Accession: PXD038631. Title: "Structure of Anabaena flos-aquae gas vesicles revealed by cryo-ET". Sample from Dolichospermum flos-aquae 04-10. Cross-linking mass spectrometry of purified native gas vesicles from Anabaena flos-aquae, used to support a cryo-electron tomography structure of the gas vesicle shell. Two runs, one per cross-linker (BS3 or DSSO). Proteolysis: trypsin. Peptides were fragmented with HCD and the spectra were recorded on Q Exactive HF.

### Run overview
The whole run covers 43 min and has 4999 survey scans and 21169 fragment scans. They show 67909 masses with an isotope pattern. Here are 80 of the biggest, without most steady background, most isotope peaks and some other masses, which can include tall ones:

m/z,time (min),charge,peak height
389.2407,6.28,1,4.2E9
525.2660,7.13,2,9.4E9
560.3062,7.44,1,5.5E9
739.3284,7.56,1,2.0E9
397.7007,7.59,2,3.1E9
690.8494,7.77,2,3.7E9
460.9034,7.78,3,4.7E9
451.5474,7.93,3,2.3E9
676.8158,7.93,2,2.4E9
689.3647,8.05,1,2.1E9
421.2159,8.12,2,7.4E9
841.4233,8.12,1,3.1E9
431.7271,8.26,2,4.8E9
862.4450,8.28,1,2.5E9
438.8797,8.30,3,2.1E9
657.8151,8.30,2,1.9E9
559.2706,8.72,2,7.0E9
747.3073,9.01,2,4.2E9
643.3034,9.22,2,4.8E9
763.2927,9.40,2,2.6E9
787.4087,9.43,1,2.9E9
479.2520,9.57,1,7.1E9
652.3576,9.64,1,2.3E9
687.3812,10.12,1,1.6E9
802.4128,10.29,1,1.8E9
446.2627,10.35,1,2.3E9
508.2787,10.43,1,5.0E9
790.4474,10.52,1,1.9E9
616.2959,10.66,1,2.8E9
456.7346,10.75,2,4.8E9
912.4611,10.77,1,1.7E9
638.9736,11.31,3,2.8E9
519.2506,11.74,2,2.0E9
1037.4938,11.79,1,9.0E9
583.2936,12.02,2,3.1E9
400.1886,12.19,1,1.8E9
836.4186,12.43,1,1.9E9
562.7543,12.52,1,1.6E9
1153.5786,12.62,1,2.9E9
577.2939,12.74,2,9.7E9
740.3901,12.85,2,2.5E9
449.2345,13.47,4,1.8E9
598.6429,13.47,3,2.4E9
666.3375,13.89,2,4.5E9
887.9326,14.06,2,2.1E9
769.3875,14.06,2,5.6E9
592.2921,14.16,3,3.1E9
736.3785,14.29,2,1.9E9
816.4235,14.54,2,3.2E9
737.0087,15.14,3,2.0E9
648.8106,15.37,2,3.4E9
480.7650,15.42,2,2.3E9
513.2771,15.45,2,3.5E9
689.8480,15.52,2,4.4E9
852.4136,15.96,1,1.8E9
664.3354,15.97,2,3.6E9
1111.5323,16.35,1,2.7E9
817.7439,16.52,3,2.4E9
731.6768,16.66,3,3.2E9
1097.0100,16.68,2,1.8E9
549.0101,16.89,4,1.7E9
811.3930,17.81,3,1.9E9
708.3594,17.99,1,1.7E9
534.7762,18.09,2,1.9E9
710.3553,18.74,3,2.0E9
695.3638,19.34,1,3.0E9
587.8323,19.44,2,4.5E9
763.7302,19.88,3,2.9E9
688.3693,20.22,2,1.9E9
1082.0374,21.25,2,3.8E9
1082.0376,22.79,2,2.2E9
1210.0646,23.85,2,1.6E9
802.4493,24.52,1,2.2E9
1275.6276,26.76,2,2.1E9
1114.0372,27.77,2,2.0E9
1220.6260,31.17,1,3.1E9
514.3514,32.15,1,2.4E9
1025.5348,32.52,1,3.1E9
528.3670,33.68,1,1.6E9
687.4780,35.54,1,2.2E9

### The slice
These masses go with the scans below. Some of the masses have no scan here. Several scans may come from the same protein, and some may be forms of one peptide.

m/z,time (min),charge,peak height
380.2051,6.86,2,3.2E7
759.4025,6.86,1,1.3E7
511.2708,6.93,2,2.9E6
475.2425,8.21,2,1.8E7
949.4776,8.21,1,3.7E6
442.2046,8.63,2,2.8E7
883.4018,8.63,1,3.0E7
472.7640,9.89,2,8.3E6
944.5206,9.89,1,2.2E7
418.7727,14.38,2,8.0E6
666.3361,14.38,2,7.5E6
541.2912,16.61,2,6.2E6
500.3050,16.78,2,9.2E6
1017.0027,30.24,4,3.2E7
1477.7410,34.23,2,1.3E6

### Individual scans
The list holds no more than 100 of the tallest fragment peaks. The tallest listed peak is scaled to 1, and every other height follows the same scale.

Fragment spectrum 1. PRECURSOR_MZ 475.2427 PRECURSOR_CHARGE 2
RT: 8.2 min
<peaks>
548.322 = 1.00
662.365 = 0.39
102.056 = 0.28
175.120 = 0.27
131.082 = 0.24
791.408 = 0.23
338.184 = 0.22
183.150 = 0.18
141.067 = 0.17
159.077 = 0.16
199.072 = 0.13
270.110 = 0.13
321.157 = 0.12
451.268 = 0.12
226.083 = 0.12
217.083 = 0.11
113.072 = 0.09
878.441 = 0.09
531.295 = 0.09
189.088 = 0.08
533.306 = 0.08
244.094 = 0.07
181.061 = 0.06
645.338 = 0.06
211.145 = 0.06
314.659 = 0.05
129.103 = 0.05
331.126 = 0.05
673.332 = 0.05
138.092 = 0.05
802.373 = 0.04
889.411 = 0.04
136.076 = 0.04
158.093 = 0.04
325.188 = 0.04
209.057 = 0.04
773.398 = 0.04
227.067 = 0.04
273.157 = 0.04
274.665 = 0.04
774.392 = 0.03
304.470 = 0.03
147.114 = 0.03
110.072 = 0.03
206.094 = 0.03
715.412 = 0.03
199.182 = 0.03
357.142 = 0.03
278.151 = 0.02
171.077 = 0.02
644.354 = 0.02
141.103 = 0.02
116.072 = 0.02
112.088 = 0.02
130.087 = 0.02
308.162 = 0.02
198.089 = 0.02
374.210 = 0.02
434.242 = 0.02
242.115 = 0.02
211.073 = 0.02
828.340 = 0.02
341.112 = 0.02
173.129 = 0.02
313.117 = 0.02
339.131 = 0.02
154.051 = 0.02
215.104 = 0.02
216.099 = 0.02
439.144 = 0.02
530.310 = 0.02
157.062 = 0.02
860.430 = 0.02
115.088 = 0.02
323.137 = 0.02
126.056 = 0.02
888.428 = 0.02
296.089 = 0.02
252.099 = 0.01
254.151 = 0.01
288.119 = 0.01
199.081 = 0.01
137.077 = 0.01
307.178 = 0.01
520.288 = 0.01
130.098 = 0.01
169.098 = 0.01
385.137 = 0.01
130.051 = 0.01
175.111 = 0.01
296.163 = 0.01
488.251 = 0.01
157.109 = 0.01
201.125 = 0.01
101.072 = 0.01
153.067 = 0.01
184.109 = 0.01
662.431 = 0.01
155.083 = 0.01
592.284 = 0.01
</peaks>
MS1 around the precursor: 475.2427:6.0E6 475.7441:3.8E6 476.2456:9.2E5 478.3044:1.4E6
Suggested sequence: ASENPIYR (99%)
From: Uncharacterized protein (FJR39_07480, A0ACC7S3N7)
Assigned peaks: 548.322 -> y4 | 662.365 -> y5 | 102.056 -> immonium E | 175.120 -> y1 | 131.082 -> a2 | 791.408 -> y6 | 338.184 -> y2 | 183.150 -> int. PI-CO | 141.067 -> b2-H2O | 159.077 -> b2 | 199.072 -> int. SE-H2O | 270.110 -> b3-H2O | 321.157 -> y2-NH3 | 451.268 -> y3 | 226.083 -> int. EN-H2O | 217.083 -> int. SE | 878.441 -> y7 | 531.295 -> y4-NH3 | 189.088 -> int. SE-CO | 244.094 -> int. EN | 645.338 -> y5-NH3 | 211.145 -> int. PI | 331.126 -> int. SEN | 136.076 -> immonium Y | 158.093 -> y1-NH3 | 325.188 -> int. NPI | 773.398 -> y6-H2O | 274.665 -> y4++ | 112.088 -> immonium R-NH3 | 374.210 -> int. PIY | 434.242 -> y3-NH3 | 313.117 -> int. SEN-H2O | 216.099 -> int. EN-CO | 530.310 -> y4-H2O | 860.430 -> y7-H2O | 288.119 -> b3 | 385.137 -> b4-NH3 | 488.251 -> int. NPIY | 157.109 -> y1-H2O

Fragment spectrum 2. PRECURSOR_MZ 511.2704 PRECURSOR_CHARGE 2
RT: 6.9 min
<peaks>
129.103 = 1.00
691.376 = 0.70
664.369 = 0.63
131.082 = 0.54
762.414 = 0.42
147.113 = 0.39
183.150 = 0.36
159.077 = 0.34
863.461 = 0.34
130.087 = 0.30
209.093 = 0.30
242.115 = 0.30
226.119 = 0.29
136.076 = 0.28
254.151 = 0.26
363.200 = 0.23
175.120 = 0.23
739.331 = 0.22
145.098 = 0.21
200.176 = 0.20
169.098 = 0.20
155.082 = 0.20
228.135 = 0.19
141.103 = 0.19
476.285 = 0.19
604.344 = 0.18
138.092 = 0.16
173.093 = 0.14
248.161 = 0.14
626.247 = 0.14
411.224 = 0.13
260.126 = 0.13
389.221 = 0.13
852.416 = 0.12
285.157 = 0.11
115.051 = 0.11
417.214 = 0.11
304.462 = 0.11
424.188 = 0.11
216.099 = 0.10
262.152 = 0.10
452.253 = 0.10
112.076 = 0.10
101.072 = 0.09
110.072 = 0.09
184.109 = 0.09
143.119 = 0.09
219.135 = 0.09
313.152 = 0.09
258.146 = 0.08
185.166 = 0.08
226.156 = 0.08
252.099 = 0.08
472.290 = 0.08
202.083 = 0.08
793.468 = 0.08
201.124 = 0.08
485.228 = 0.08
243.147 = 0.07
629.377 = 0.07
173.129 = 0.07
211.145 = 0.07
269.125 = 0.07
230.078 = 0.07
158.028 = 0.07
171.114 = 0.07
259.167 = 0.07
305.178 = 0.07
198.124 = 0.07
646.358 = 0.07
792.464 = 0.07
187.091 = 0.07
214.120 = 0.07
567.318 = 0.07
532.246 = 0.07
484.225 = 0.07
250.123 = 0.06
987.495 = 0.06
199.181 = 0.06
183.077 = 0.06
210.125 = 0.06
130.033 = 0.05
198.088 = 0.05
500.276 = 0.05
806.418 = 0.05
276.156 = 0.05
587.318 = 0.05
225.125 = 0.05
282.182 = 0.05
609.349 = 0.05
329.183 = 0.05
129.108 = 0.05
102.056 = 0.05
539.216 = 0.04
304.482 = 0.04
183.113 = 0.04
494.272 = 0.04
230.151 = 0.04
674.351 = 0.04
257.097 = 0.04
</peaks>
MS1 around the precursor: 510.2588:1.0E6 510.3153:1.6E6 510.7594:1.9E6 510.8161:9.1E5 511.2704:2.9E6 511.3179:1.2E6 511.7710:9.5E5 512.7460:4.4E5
Suggested sequence: SATASQLTSR (99%)
From: Crp/Fnr family transcriptional regulator (FJR39_20520, A0ACC7SAJ8)
Assigned peaks: 691.376 -> y6 | 131.082 -> a2 | 762.414 -> y7 | 159.077 -> b2 | 863.461 -> y8 | 242.115 -> b3-H2O | 363.200 -> y3 | 175.120 -> y1 | 476.285 -> y4 | 604.344 -> y5 | 260.126 -> b3 | 262.152 -> y2 | 101.072 -> immonium Q | 313.152 -> b4-H2O | 587.318 -> y5-NH3 | 329.183 -> int. SQL | 674.351 -> y6-NH3

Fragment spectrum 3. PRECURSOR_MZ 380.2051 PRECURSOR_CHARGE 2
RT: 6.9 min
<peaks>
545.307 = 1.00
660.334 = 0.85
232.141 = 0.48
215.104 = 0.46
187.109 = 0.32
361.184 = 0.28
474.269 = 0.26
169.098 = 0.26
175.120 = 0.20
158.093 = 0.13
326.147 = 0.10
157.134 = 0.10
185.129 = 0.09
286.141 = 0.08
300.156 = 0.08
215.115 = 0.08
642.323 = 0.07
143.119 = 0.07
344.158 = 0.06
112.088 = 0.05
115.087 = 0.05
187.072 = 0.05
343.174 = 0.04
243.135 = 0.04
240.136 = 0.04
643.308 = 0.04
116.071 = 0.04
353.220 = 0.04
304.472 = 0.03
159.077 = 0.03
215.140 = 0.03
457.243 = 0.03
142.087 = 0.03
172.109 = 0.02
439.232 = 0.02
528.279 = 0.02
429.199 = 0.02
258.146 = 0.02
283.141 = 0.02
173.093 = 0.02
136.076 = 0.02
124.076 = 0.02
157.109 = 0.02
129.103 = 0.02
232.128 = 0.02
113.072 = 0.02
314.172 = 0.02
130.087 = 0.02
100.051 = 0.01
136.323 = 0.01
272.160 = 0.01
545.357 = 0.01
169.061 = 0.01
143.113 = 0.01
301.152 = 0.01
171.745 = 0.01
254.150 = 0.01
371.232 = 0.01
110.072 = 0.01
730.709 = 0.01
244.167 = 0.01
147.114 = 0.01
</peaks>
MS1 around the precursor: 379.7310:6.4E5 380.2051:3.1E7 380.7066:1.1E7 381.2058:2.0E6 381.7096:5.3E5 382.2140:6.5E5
Suggested sequence: VDALEGR (99%)
From: Uncharacterized protein (FJR39_07480, A0ACC7S3N7)
Assigned peaks: 545.307 -> y5 | 660.334 -> y6 | 232.141 -> y2 | 215.104 -> b2 | 187.109 -> a2 | 361.184 -> y3 | 474.269 -> y4 | 175.120 -> y1 | 158.093 -> y1-NH3 | 157.134 -> int. AL-CO | 185.129 -> int. AL | 286.141 -> b3 | 300.156 -> int. DAL | 215.115 -> y2-NH3 | 642.323 -> y6-H2O | 344.158 -> y3-NH3 | 112.088 -> immonium R-NH3 | 187.072 -> int. DA | 343.174 -> y3-H2O | 243.135 -> int. LE | 643.308 -> y6-NH3 | 159.077 -> int. DA-CO | 215.140 -> int. LE-CO | 457.243 -> y4-NH3 | 528.279 -> y5-NH3 | 429.199 -> int. DALE | 258.146 -> a3 | 157.109 -> y1-H2O | 314.172 -> int. ALE

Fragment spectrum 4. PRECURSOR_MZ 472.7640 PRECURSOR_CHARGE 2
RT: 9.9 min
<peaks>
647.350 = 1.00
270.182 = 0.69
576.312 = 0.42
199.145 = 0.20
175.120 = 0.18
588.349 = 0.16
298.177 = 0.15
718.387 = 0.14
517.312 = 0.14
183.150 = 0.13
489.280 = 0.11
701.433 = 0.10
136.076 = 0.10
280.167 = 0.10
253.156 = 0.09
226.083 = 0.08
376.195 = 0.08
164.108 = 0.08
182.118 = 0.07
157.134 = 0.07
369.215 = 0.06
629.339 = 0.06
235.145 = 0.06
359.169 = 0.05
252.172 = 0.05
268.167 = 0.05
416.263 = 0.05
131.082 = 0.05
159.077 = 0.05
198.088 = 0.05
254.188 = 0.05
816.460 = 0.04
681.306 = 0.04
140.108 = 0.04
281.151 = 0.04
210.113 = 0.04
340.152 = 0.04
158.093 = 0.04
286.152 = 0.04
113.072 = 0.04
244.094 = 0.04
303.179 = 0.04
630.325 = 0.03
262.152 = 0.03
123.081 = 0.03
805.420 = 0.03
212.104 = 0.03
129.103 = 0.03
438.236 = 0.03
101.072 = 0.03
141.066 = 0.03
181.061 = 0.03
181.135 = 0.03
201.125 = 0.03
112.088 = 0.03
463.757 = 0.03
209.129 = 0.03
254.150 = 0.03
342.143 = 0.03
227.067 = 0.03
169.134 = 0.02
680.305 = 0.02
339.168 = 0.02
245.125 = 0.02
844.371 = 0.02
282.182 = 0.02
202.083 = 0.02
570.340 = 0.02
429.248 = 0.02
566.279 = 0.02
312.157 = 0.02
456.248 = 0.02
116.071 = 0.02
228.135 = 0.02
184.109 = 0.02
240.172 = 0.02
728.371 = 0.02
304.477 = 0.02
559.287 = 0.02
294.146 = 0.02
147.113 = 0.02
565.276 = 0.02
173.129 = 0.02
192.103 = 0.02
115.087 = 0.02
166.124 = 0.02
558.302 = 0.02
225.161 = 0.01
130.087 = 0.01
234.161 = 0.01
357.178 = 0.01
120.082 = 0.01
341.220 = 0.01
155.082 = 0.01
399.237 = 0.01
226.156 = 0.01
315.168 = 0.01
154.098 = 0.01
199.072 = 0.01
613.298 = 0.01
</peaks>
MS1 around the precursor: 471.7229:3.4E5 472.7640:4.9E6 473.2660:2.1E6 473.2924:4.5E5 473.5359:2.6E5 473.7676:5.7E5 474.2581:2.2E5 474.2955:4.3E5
Suggested sequence: QDLATLQR (99%)
From: Uncharacterized protein (FJR39_07480, A0ACC7S3N7)
Assigned peaks: 175.120 -> y1 | 588.349 -> y5 | 517.312 -> y4 | 701.433 -> y6 | 226.083 -> b2-H2O | 416.263 -> y3 | 816.460 -> y7 | 340.152 -> b3-NH3 | 158.093 -> y1-NH3 | 286.152 -> y2-NH3 | 244.094 -> b2 | 303.179 -> y2 | 101.072 -> a1 | 112.088 -> immonium R-NH3 | 463.757 -> parent-H2O++ | 227.067 -> b2-NH3 | 339.168 -> b3-H2O | 570.340 -> y5-H2O | 357.178 -> b3 | 399.237 -> y3-NH3

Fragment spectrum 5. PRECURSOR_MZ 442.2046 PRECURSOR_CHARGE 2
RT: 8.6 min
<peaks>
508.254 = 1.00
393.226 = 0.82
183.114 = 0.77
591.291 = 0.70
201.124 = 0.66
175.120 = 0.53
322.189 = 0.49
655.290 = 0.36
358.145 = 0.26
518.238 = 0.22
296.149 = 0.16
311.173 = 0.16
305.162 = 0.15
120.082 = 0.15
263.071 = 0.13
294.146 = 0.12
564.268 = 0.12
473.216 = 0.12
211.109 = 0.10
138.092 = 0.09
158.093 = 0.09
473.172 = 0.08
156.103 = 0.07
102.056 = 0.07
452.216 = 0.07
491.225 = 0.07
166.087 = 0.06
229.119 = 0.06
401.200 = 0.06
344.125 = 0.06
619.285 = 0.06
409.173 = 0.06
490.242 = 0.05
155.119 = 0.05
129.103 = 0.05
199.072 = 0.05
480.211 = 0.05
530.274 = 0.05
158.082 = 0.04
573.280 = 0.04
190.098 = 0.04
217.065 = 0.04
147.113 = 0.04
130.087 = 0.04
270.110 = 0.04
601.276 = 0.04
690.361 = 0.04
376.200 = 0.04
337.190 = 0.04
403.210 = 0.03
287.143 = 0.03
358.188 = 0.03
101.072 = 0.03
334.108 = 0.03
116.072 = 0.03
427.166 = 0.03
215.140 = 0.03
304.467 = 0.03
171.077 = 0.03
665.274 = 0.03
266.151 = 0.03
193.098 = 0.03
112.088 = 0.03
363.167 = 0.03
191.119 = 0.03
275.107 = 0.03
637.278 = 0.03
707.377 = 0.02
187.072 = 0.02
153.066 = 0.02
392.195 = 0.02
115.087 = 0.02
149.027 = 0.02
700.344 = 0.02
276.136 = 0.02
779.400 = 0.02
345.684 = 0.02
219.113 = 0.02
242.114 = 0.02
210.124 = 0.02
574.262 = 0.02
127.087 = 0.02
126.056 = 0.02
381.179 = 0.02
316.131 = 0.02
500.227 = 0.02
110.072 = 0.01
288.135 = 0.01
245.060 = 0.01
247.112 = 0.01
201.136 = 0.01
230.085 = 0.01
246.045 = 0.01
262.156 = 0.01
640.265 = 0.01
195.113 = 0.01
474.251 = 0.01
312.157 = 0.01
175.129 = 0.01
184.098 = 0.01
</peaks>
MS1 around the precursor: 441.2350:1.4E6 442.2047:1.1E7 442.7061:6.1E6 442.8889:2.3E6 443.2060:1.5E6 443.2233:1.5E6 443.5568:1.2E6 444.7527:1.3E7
Suggested sequence: EVM[Oxidation]DAFR (99%)
From: Crp/Fnr family transcriptional regulator (FJR39_20520, A0ACC7SAJ8)
Assigned peaks: 508.254 -> y4 | 393.226 -> y3 | 591.291 -> y5-CH4SO | 201.124 -> a2 | 175.120 -> y1 | 322.189 -> y2 | 655.290 -> y5 | 358.145 -> b3-H2O | 305.162 -> y2-NH3 | 120.082 -> immonium F | 263.071 -> int. M[Oxidation]D | 211.109 -> b2-H2O | 158.093 -> y1-NH3 | 473.172 -> b4-H2O | 102.056 -> a1 | 491.225 -> y4-NH3 | 229.119 -> b2 | 490.242 -> y4-H2O | 690.361 -> y6-CH4SO | 376.200 -> y3-NH3 | 334.108 -> int. M[Oxidation]DA | 112.088 -> immonium R-NH3 | 191.119 -> int. AF-CO | 637.278 -> y5-H2O | 187.072 -> int. DA | 219.113 -> int. AF | 247.112 -> int. VM[Oxidation] | 312.157 -> b3-CH4SO

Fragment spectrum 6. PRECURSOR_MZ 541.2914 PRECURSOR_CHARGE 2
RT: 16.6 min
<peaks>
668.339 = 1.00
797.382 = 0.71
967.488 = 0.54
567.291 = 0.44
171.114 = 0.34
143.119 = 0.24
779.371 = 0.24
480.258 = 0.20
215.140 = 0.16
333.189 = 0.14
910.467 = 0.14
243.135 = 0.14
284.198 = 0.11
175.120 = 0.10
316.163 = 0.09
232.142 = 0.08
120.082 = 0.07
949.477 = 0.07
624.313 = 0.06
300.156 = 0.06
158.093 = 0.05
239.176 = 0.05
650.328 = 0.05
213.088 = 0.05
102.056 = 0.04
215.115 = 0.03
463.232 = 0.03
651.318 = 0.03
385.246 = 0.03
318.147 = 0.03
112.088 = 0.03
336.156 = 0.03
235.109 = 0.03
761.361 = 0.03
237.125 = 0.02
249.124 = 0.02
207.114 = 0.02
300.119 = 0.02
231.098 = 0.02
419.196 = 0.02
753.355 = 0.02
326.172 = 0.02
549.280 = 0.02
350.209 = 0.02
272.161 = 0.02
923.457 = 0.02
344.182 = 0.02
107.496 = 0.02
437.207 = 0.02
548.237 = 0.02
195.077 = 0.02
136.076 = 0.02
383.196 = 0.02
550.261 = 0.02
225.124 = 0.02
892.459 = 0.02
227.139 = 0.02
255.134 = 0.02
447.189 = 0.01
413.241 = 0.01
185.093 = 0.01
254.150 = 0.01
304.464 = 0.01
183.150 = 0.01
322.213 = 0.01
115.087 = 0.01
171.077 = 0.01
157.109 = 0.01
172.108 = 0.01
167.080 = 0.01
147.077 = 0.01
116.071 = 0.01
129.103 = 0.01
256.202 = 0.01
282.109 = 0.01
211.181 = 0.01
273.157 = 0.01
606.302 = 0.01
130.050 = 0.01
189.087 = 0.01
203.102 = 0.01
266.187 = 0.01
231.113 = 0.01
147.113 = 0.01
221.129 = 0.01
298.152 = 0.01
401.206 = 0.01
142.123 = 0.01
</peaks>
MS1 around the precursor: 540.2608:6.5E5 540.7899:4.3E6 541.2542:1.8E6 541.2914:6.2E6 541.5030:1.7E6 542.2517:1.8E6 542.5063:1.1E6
Suggested sequence: LGLETSFTGR selected as M+1 (99%)
From: Uncharacterized protein (FJR39_07480, A0ACC7S3N7)
Assigned peaks: 668.339 -> y6 | 797.382 -> y7 | 967.488 -> y9 | 567.291 -> y5 | 171.114 -> b2 | 143.119 -> a2 | 779.371 -> y7-H2O | 480.258 -> y4 | 215.140 -> int. LE-CO | 333.189 -> y3 | 910.467 -> y8 | 243.135 -> int. LE | 284.198 -> b3 | 175.120 -> y1 | 316.163 -> y3-NH3 | 232.142 -> y2 | 120.082 -> immonium F | 949.477 -> y9-H2O | 300.156 -> int. GLE | 158.093 -> y1-NH3 | 650.328 -> y6-H2O | 213.088 -> int. ET-H2O | 102.056 -> immonium E | 215.115 -> y2-NH3 | 463.232 -> y4-NH3 | 651.318 -> y6-NH3 | 385.246 -> a4 | 318.147 -> int. TSF-H2O | 112.088 -> immonium R-NH3 | 336.156 -> int. TSF | 235.109 -> int. SF | 249.124 -> int. FT | 207.114 -> int. SF-CO | 231.098 -> int. ET | 326.172 -> int. LET-H2O | 549.280 -> y5-H2O | 344.182 -> int. LET | 437.207 -> int. TSFT | 550.261 -> y5-NH3 | 225.124 -> int. LE-H2O | 892.459 -> y8-H2O | 413.241 -> b4 | 171.077 -> int. TS-H2O | 157.109 -> y1-H2O | 256.202 -> a3 | 189.087 -> int. TS | 203.102 -> int. ET-CO | 266.187 -> b3-H2O | 231.113 -> int. FT-H2O | 221.129 -> int. FT-CO | 401.206 -> int. GLET

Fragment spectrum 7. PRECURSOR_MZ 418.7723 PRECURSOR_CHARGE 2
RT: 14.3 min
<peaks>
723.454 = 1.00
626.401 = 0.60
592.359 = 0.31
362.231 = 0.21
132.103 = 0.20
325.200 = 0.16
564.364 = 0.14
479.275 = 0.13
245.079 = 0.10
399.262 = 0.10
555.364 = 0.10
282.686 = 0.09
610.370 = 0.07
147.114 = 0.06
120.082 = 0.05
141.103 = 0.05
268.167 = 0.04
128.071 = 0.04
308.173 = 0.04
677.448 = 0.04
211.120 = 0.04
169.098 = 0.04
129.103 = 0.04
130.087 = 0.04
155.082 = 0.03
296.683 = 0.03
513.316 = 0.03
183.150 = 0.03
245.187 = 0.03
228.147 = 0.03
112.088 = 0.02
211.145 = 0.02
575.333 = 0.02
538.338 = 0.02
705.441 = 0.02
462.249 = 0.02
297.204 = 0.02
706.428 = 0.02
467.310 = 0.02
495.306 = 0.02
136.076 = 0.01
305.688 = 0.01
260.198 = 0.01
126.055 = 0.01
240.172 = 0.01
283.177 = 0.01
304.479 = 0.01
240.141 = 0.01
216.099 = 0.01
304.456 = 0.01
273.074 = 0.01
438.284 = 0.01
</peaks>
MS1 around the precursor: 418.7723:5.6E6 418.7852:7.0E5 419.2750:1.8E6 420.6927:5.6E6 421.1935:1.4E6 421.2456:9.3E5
Suggested sequence: IPARPGLL (99%)
From: Crp/Fnr family transcriptional regulator (FJR39_20520, A0ACC7SAJ8)
Assigned peaks: 723.454 -> y7 | 626.401 -> y6 | 592.359 -> b6 | 362.231 -> y7++ | 132.103 -> y1 | 325.200 -> int. PAR | 564.364 -> a6 | 479.275 -> int. PARPG | 399.262 -> y4 | 555.364 -> y5 | 141.103 -> int. PA-CO | 268.167 -> int. PGL | 677.448 -> a7 | 169.098 -> int. PA | 155.082 -> int. PG | 296.683 -> b6++ | 183.150 -> a2 | 245.187 -> y2 | 228.147 -> int. AR | 112.088 -> immonium R-NH3 | 211.145 -> b2 | 575.333 -> b6-NH3 | 538.338 -> y5-NH3 | 705.441 -> b7 | 706.428 -> y7-NH3 | 438.284 -> b4

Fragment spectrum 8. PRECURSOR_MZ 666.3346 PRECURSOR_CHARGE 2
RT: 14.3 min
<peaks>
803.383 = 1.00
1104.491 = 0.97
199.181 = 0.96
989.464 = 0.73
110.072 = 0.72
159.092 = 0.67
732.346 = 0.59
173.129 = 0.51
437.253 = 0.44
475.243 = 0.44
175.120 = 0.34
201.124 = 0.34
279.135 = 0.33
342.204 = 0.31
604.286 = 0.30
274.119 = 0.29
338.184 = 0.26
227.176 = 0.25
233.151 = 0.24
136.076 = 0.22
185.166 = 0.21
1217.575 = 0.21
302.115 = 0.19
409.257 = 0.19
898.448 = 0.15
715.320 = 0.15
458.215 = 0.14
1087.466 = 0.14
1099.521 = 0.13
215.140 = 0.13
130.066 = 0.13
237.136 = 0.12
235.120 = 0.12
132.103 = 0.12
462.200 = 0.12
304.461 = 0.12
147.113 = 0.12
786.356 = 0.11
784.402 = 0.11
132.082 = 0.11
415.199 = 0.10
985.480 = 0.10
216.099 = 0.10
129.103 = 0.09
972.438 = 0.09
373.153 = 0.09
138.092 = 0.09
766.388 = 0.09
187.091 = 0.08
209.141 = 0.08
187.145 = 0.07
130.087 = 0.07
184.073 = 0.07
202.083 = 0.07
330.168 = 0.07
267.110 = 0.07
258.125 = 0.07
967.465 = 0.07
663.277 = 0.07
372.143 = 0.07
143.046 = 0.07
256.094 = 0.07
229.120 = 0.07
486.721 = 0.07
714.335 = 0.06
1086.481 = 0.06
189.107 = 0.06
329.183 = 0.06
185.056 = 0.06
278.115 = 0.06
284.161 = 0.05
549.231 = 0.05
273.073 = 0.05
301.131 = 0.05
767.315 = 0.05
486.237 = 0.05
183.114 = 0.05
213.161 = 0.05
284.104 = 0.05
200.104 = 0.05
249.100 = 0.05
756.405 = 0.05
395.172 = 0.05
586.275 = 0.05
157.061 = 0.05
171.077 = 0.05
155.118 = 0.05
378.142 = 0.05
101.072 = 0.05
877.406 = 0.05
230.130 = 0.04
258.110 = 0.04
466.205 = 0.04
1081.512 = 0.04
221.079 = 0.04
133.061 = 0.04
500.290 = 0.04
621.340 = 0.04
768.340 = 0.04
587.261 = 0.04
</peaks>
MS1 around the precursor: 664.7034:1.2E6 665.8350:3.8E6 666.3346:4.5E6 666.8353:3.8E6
Suggested sequence: ILDWAQEHYR selected as M+1 (99%)
From: Crp/Fnr family transcriptional regulator (FJR39_20520, A0ACC7SAJ8)
Assigned peaks: 803.383 -> y6 | 1104.491 -> y8 | 199.181 -> a2 | 989.464 -> y7 | 110.072 -> immonium H | 159.092 -> immonium W | 732.346 -> y5 | 475.243 -> y3 | 175.120 -> y1 | 201.124 -> int. LD-CO | 342.204 -> b3 | 604.286 -> y4 | 274.119 -> int. DW-CO | 338.184 -> y2 | 227.176 -> b2 | 136.076 -> immonium Y | 1217.575 -> y9 | 302.115 -> int. DW | 715.320 -> y5-NH3 | 458.215 -> y3-NH3 | 1087.466 -> y8-NH3 | 786.356 -> y6-NH3 | 415.199 -> int. LDW | 972.438 -> y7-NH3 | 373.153 -> int. DWA | 267.110 -> int. EH | 258.125 -> int. WA | 229.120 -> int. LD | 486.721 -> y7-NH3++ | 714.335 -> y5-H2O | 1086.481 -> y8-H2O | 301.131 -> int. HY | 486.237 -> int. LDWA | 200.104 -> int. AQ | 249.100 -> int. EH-H2O | 395.172 -> int. QEH | 586.275 -> y4-H2O | 101.072 -> immonium Q | 230.130 -> int. WA-CO | 258.110 -> int. QE | 466.205 -> int. AQEH | 587.261 -> y4-NH3

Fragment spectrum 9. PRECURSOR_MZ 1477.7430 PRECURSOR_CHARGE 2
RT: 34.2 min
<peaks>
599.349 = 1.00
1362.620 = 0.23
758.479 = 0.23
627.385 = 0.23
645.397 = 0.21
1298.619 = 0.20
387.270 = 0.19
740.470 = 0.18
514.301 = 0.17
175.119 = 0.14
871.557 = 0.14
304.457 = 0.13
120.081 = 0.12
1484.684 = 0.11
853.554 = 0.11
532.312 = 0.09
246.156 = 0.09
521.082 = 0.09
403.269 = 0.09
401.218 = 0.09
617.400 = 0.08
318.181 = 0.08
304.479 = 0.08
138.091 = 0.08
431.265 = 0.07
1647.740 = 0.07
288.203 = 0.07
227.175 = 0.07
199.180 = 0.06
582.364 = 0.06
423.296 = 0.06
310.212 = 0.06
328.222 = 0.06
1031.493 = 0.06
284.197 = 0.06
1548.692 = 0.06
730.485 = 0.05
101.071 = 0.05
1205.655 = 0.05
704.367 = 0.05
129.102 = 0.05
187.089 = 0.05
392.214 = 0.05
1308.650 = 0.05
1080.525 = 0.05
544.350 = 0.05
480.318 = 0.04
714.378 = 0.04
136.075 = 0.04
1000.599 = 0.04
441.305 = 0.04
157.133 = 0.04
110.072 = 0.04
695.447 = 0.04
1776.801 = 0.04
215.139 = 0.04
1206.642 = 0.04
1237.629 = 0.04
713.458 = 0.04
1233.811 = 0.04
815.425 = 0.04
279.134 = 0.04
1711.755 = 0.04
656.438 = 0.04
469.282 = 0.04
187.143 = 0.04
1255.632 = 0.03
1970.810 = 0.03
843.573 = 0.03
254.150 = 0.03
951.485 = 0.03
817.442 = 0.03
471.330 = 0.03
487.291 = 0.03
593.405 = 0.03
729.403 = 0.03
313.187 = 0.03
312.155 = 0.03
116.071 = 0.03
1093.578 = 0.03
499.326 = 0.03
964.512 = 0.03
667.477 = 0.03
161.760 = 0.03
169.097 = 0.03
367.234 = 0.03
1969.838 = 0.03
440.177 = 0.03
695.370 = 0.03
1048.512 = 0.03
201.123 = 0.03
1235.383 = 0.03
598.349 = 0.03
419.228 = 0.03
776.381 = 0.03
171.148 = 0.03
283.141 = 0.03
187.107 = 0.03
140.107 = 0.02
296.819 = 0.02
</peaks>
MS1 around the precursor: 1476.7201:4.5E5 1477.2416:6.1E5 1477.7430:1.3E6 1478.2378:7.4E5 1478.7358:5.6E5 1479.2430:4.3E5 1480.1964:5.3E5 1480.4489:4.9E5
Suggested sequence: LLGFLTLLIEEYGEPSM[Oxidation]SETDPDVIR selected as M+1 (98%)
From: Crp/Fnr family transcriptional regulator (FJR39_20520, A0ACC7SAJ8)
Assigned peaks: 599.349 -> y5 | 1362.620 -> y12 | 758.479 -> b7 | 627.385 -> b6-H2O | 645.397 -> b6 | 1298.619 -> y12-CH4SO | 387.270 -> y3 | 740.470 -> b7-H2O | 175.119 -> y1 | 871.557 -> b8 | 120.081 -> immonium F | 1484.684 -> y14-CH4SO | 853.554 -> b8-H2O | 403.269 -> a4 | 617.400 -> a6 | 318.181 -> int. LGF | 431.265 -> b4 | 1647.740 -> y15-CH4SO | 288.203 -> y2 | 227.175 -> b2 | 199.180 -> a2 | 310.212 -> int. LTL-H2O | 328.222 -> int. LTL | 1031.493 -> y9 | 284.197 -> b3 | 1548.692 -> y14 | 730.485 -> a7 | 544.350 -> b5 | 714.378 -> y6 | 136.075 -> immonium Y | 441.305 -> int. LTLL | 1776.801 -> y16-CH4SO | 215.139 -> int. LT | 815.425 -> y7 | 1711.755 -> y15 | 187.143 -> int. LT-CO | 843.573 -> a8 | 312.155 -> int. PDV | 1969.838 -> y17 | 419.228 -> int. GFLT

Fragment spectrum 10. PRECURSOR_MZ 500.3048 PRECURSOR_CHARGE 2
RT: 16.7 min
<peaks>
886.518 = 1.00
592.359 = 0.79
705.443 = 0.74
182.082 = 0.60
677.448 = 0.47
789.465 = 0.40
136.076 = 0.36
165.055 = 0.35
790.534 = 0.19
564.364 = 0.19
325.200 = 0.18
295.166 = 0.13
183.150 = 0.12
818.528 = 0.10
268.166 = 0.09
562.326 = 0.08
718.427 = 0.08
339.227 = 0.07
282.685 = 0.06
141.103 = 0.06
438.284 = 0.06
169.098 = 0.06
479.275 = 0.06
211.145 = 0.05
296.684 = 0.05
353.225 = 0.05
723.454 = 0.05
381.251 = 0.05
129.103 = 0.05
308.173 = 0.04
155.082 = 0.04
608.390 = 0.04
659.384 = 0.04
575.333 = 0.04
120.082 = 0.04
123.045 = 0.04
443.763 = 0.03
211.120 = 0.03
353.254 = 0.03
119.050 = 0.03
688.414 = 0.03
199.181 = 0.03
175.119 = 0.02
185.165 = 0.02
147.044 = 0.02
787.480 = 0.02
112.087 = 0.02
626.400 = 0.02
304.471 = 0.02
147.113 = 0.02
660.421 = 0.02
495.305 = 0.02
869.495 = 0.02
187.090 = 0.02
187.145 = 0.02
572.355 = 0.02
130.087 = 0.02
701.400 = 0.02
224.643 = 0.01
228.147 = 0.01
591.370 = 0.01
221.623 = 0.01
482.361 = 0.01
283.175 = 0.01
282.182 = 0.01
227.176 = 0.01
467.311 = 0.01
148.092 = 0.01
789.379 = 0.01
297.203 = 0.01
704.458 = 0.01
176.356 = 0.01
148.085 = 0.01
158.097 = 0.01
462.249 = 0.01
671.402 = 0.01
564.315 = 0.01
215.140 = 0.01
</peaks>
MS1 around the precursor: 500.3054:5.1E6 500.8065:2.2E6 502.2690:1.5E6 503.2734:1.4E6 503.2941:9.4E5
Against scan 7, this peptide measures about 163.07 Da heavier. Recurring here: that scan's b2, b4, b6, b6++ and b7. Shifted by that mass: scan 7's y1 to 295.166 (y2 here), y4 to 562.326 (y5 here), y5 to 718.427 (y6 here), y6 to 789.465 (y7 here), y7 to 886.518 (y8 here).
Suggested sequence: IPARPGLLY (99%)
From: Crp/Fnr family transcriptional regulator (FJR39_20520, A0ACC7SAJ8)
Assigned peaks: 886.518 -> y8 | 592.359 -> b6 | 705.443 -> b7 | 182.082 -> y1 | 677.448 -> a7 | 789.465 -> y7 | 136.076 -> immonium Y | 790.534 -> a8 | 564.364 -> a6 | 325.200 -> int. PAR | 295.166 -> y2 | 183.150 -> a2 | 818.528 -> b8 | 268.166 -> int. PGL | 562.326 -> y5 | 718.427 -> y6 | 141.103 -> int. PA-CO | 438.284 -> b4 | 169.098 -> int. PA | 479.275 -> int. PARPG | 211.145 -> b2 | 296.684 -> b6++ | 353.225 -> b7++ | 381.251 -> int. PGLL | 155.082 -> int. PG | 575.333 -> b6-NH3 | 443.763 -> y8++ | 688.414 -> b7-NH3 | 199.181 -> int. LL-CO | 112.087 -> immonium R-NH3 | 869.495 -> y8-NH3 | 701.400 -> y6-NH3 | 228.147 -> int. AR | 282.182 -> b3 | 227.176 -> int. LL

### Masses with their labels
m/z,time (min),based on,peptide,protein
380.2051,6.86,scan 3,VDALEGR,Uncharacterized protein (A0ACC7S3N7)
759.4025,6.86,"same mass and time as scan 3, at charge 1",VDALEGR,Uncharacterized protein (A0ACC7S3N7)
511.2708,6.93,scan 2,SATASQLTSR,Crp/Fnr family transcriptional regulator (A0ACC7SAJ8)
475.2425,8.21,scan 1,ASENPIYR,Uncharacterized protein (A0ACC7S3N7)
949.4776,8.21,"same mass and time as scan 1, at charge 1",ASENPIYR,Uncharacterized protein (A0ACC7S3N7)
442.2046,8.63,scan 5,EVM[Oxidation]DAFR,Crp/Fnr family transcriptional regulator (A0ACC7SAJ8)
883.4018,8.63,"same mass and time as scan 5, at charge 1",EVM[Oxidation]DAFR,Crp/Fnr family transcriptional regulator (A0ACC7SAJ8)
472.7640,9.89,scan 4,QDLATLQR,Uncharacterized protein (A0ACC7S3N7)
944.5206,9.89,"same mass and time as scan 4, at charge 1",QDLATLQR,Uncharacterized protein (A0ACC7S3N7)
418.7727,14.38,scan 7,IPARPGLL,Crp/Fnr family transcriptional regulator (A0ACC7SAJ8)
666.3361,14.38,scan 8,ILDWAQEHYR selected as M+1,Crp/Fnr family transcriptional regulator (A0ACC7SAJ8)
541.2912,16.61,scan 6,LGLETSFTGR selected as M+1,Uncharacterized protein (A0ACC7S3N7)
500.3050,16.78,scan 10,IPARPGLLY,Crp/Fnr family transcriptional regulator (A0ACC7SAJ8)
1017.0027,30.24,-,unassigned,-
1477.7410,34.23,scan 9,LLGFLTLLIEEYGEPSM[Oxidation]SETDPDVIR selected as M+1,Crp/Fnr family transcriptional regulator (A0ACC7SAJ8)

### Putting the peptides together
- Scans 1, 3, 4 and 6: 4 peptides of Uncharacterized protein (FJR39_07480, A0ACC7S3N7). These scans cover residues 155-162, 178-184, 229-238 and 335-342 of its 577 residues.
- Scans 2, 5, 7, 8, 9 and 10: 6 peptides of Crp/Fnr family transcriptional regulator (FJR39_20520, A0ACC7SAJ8). These scans cover residues 33-42, 52-60, 76-85, 143-149 and 171-196 of its 252 residues.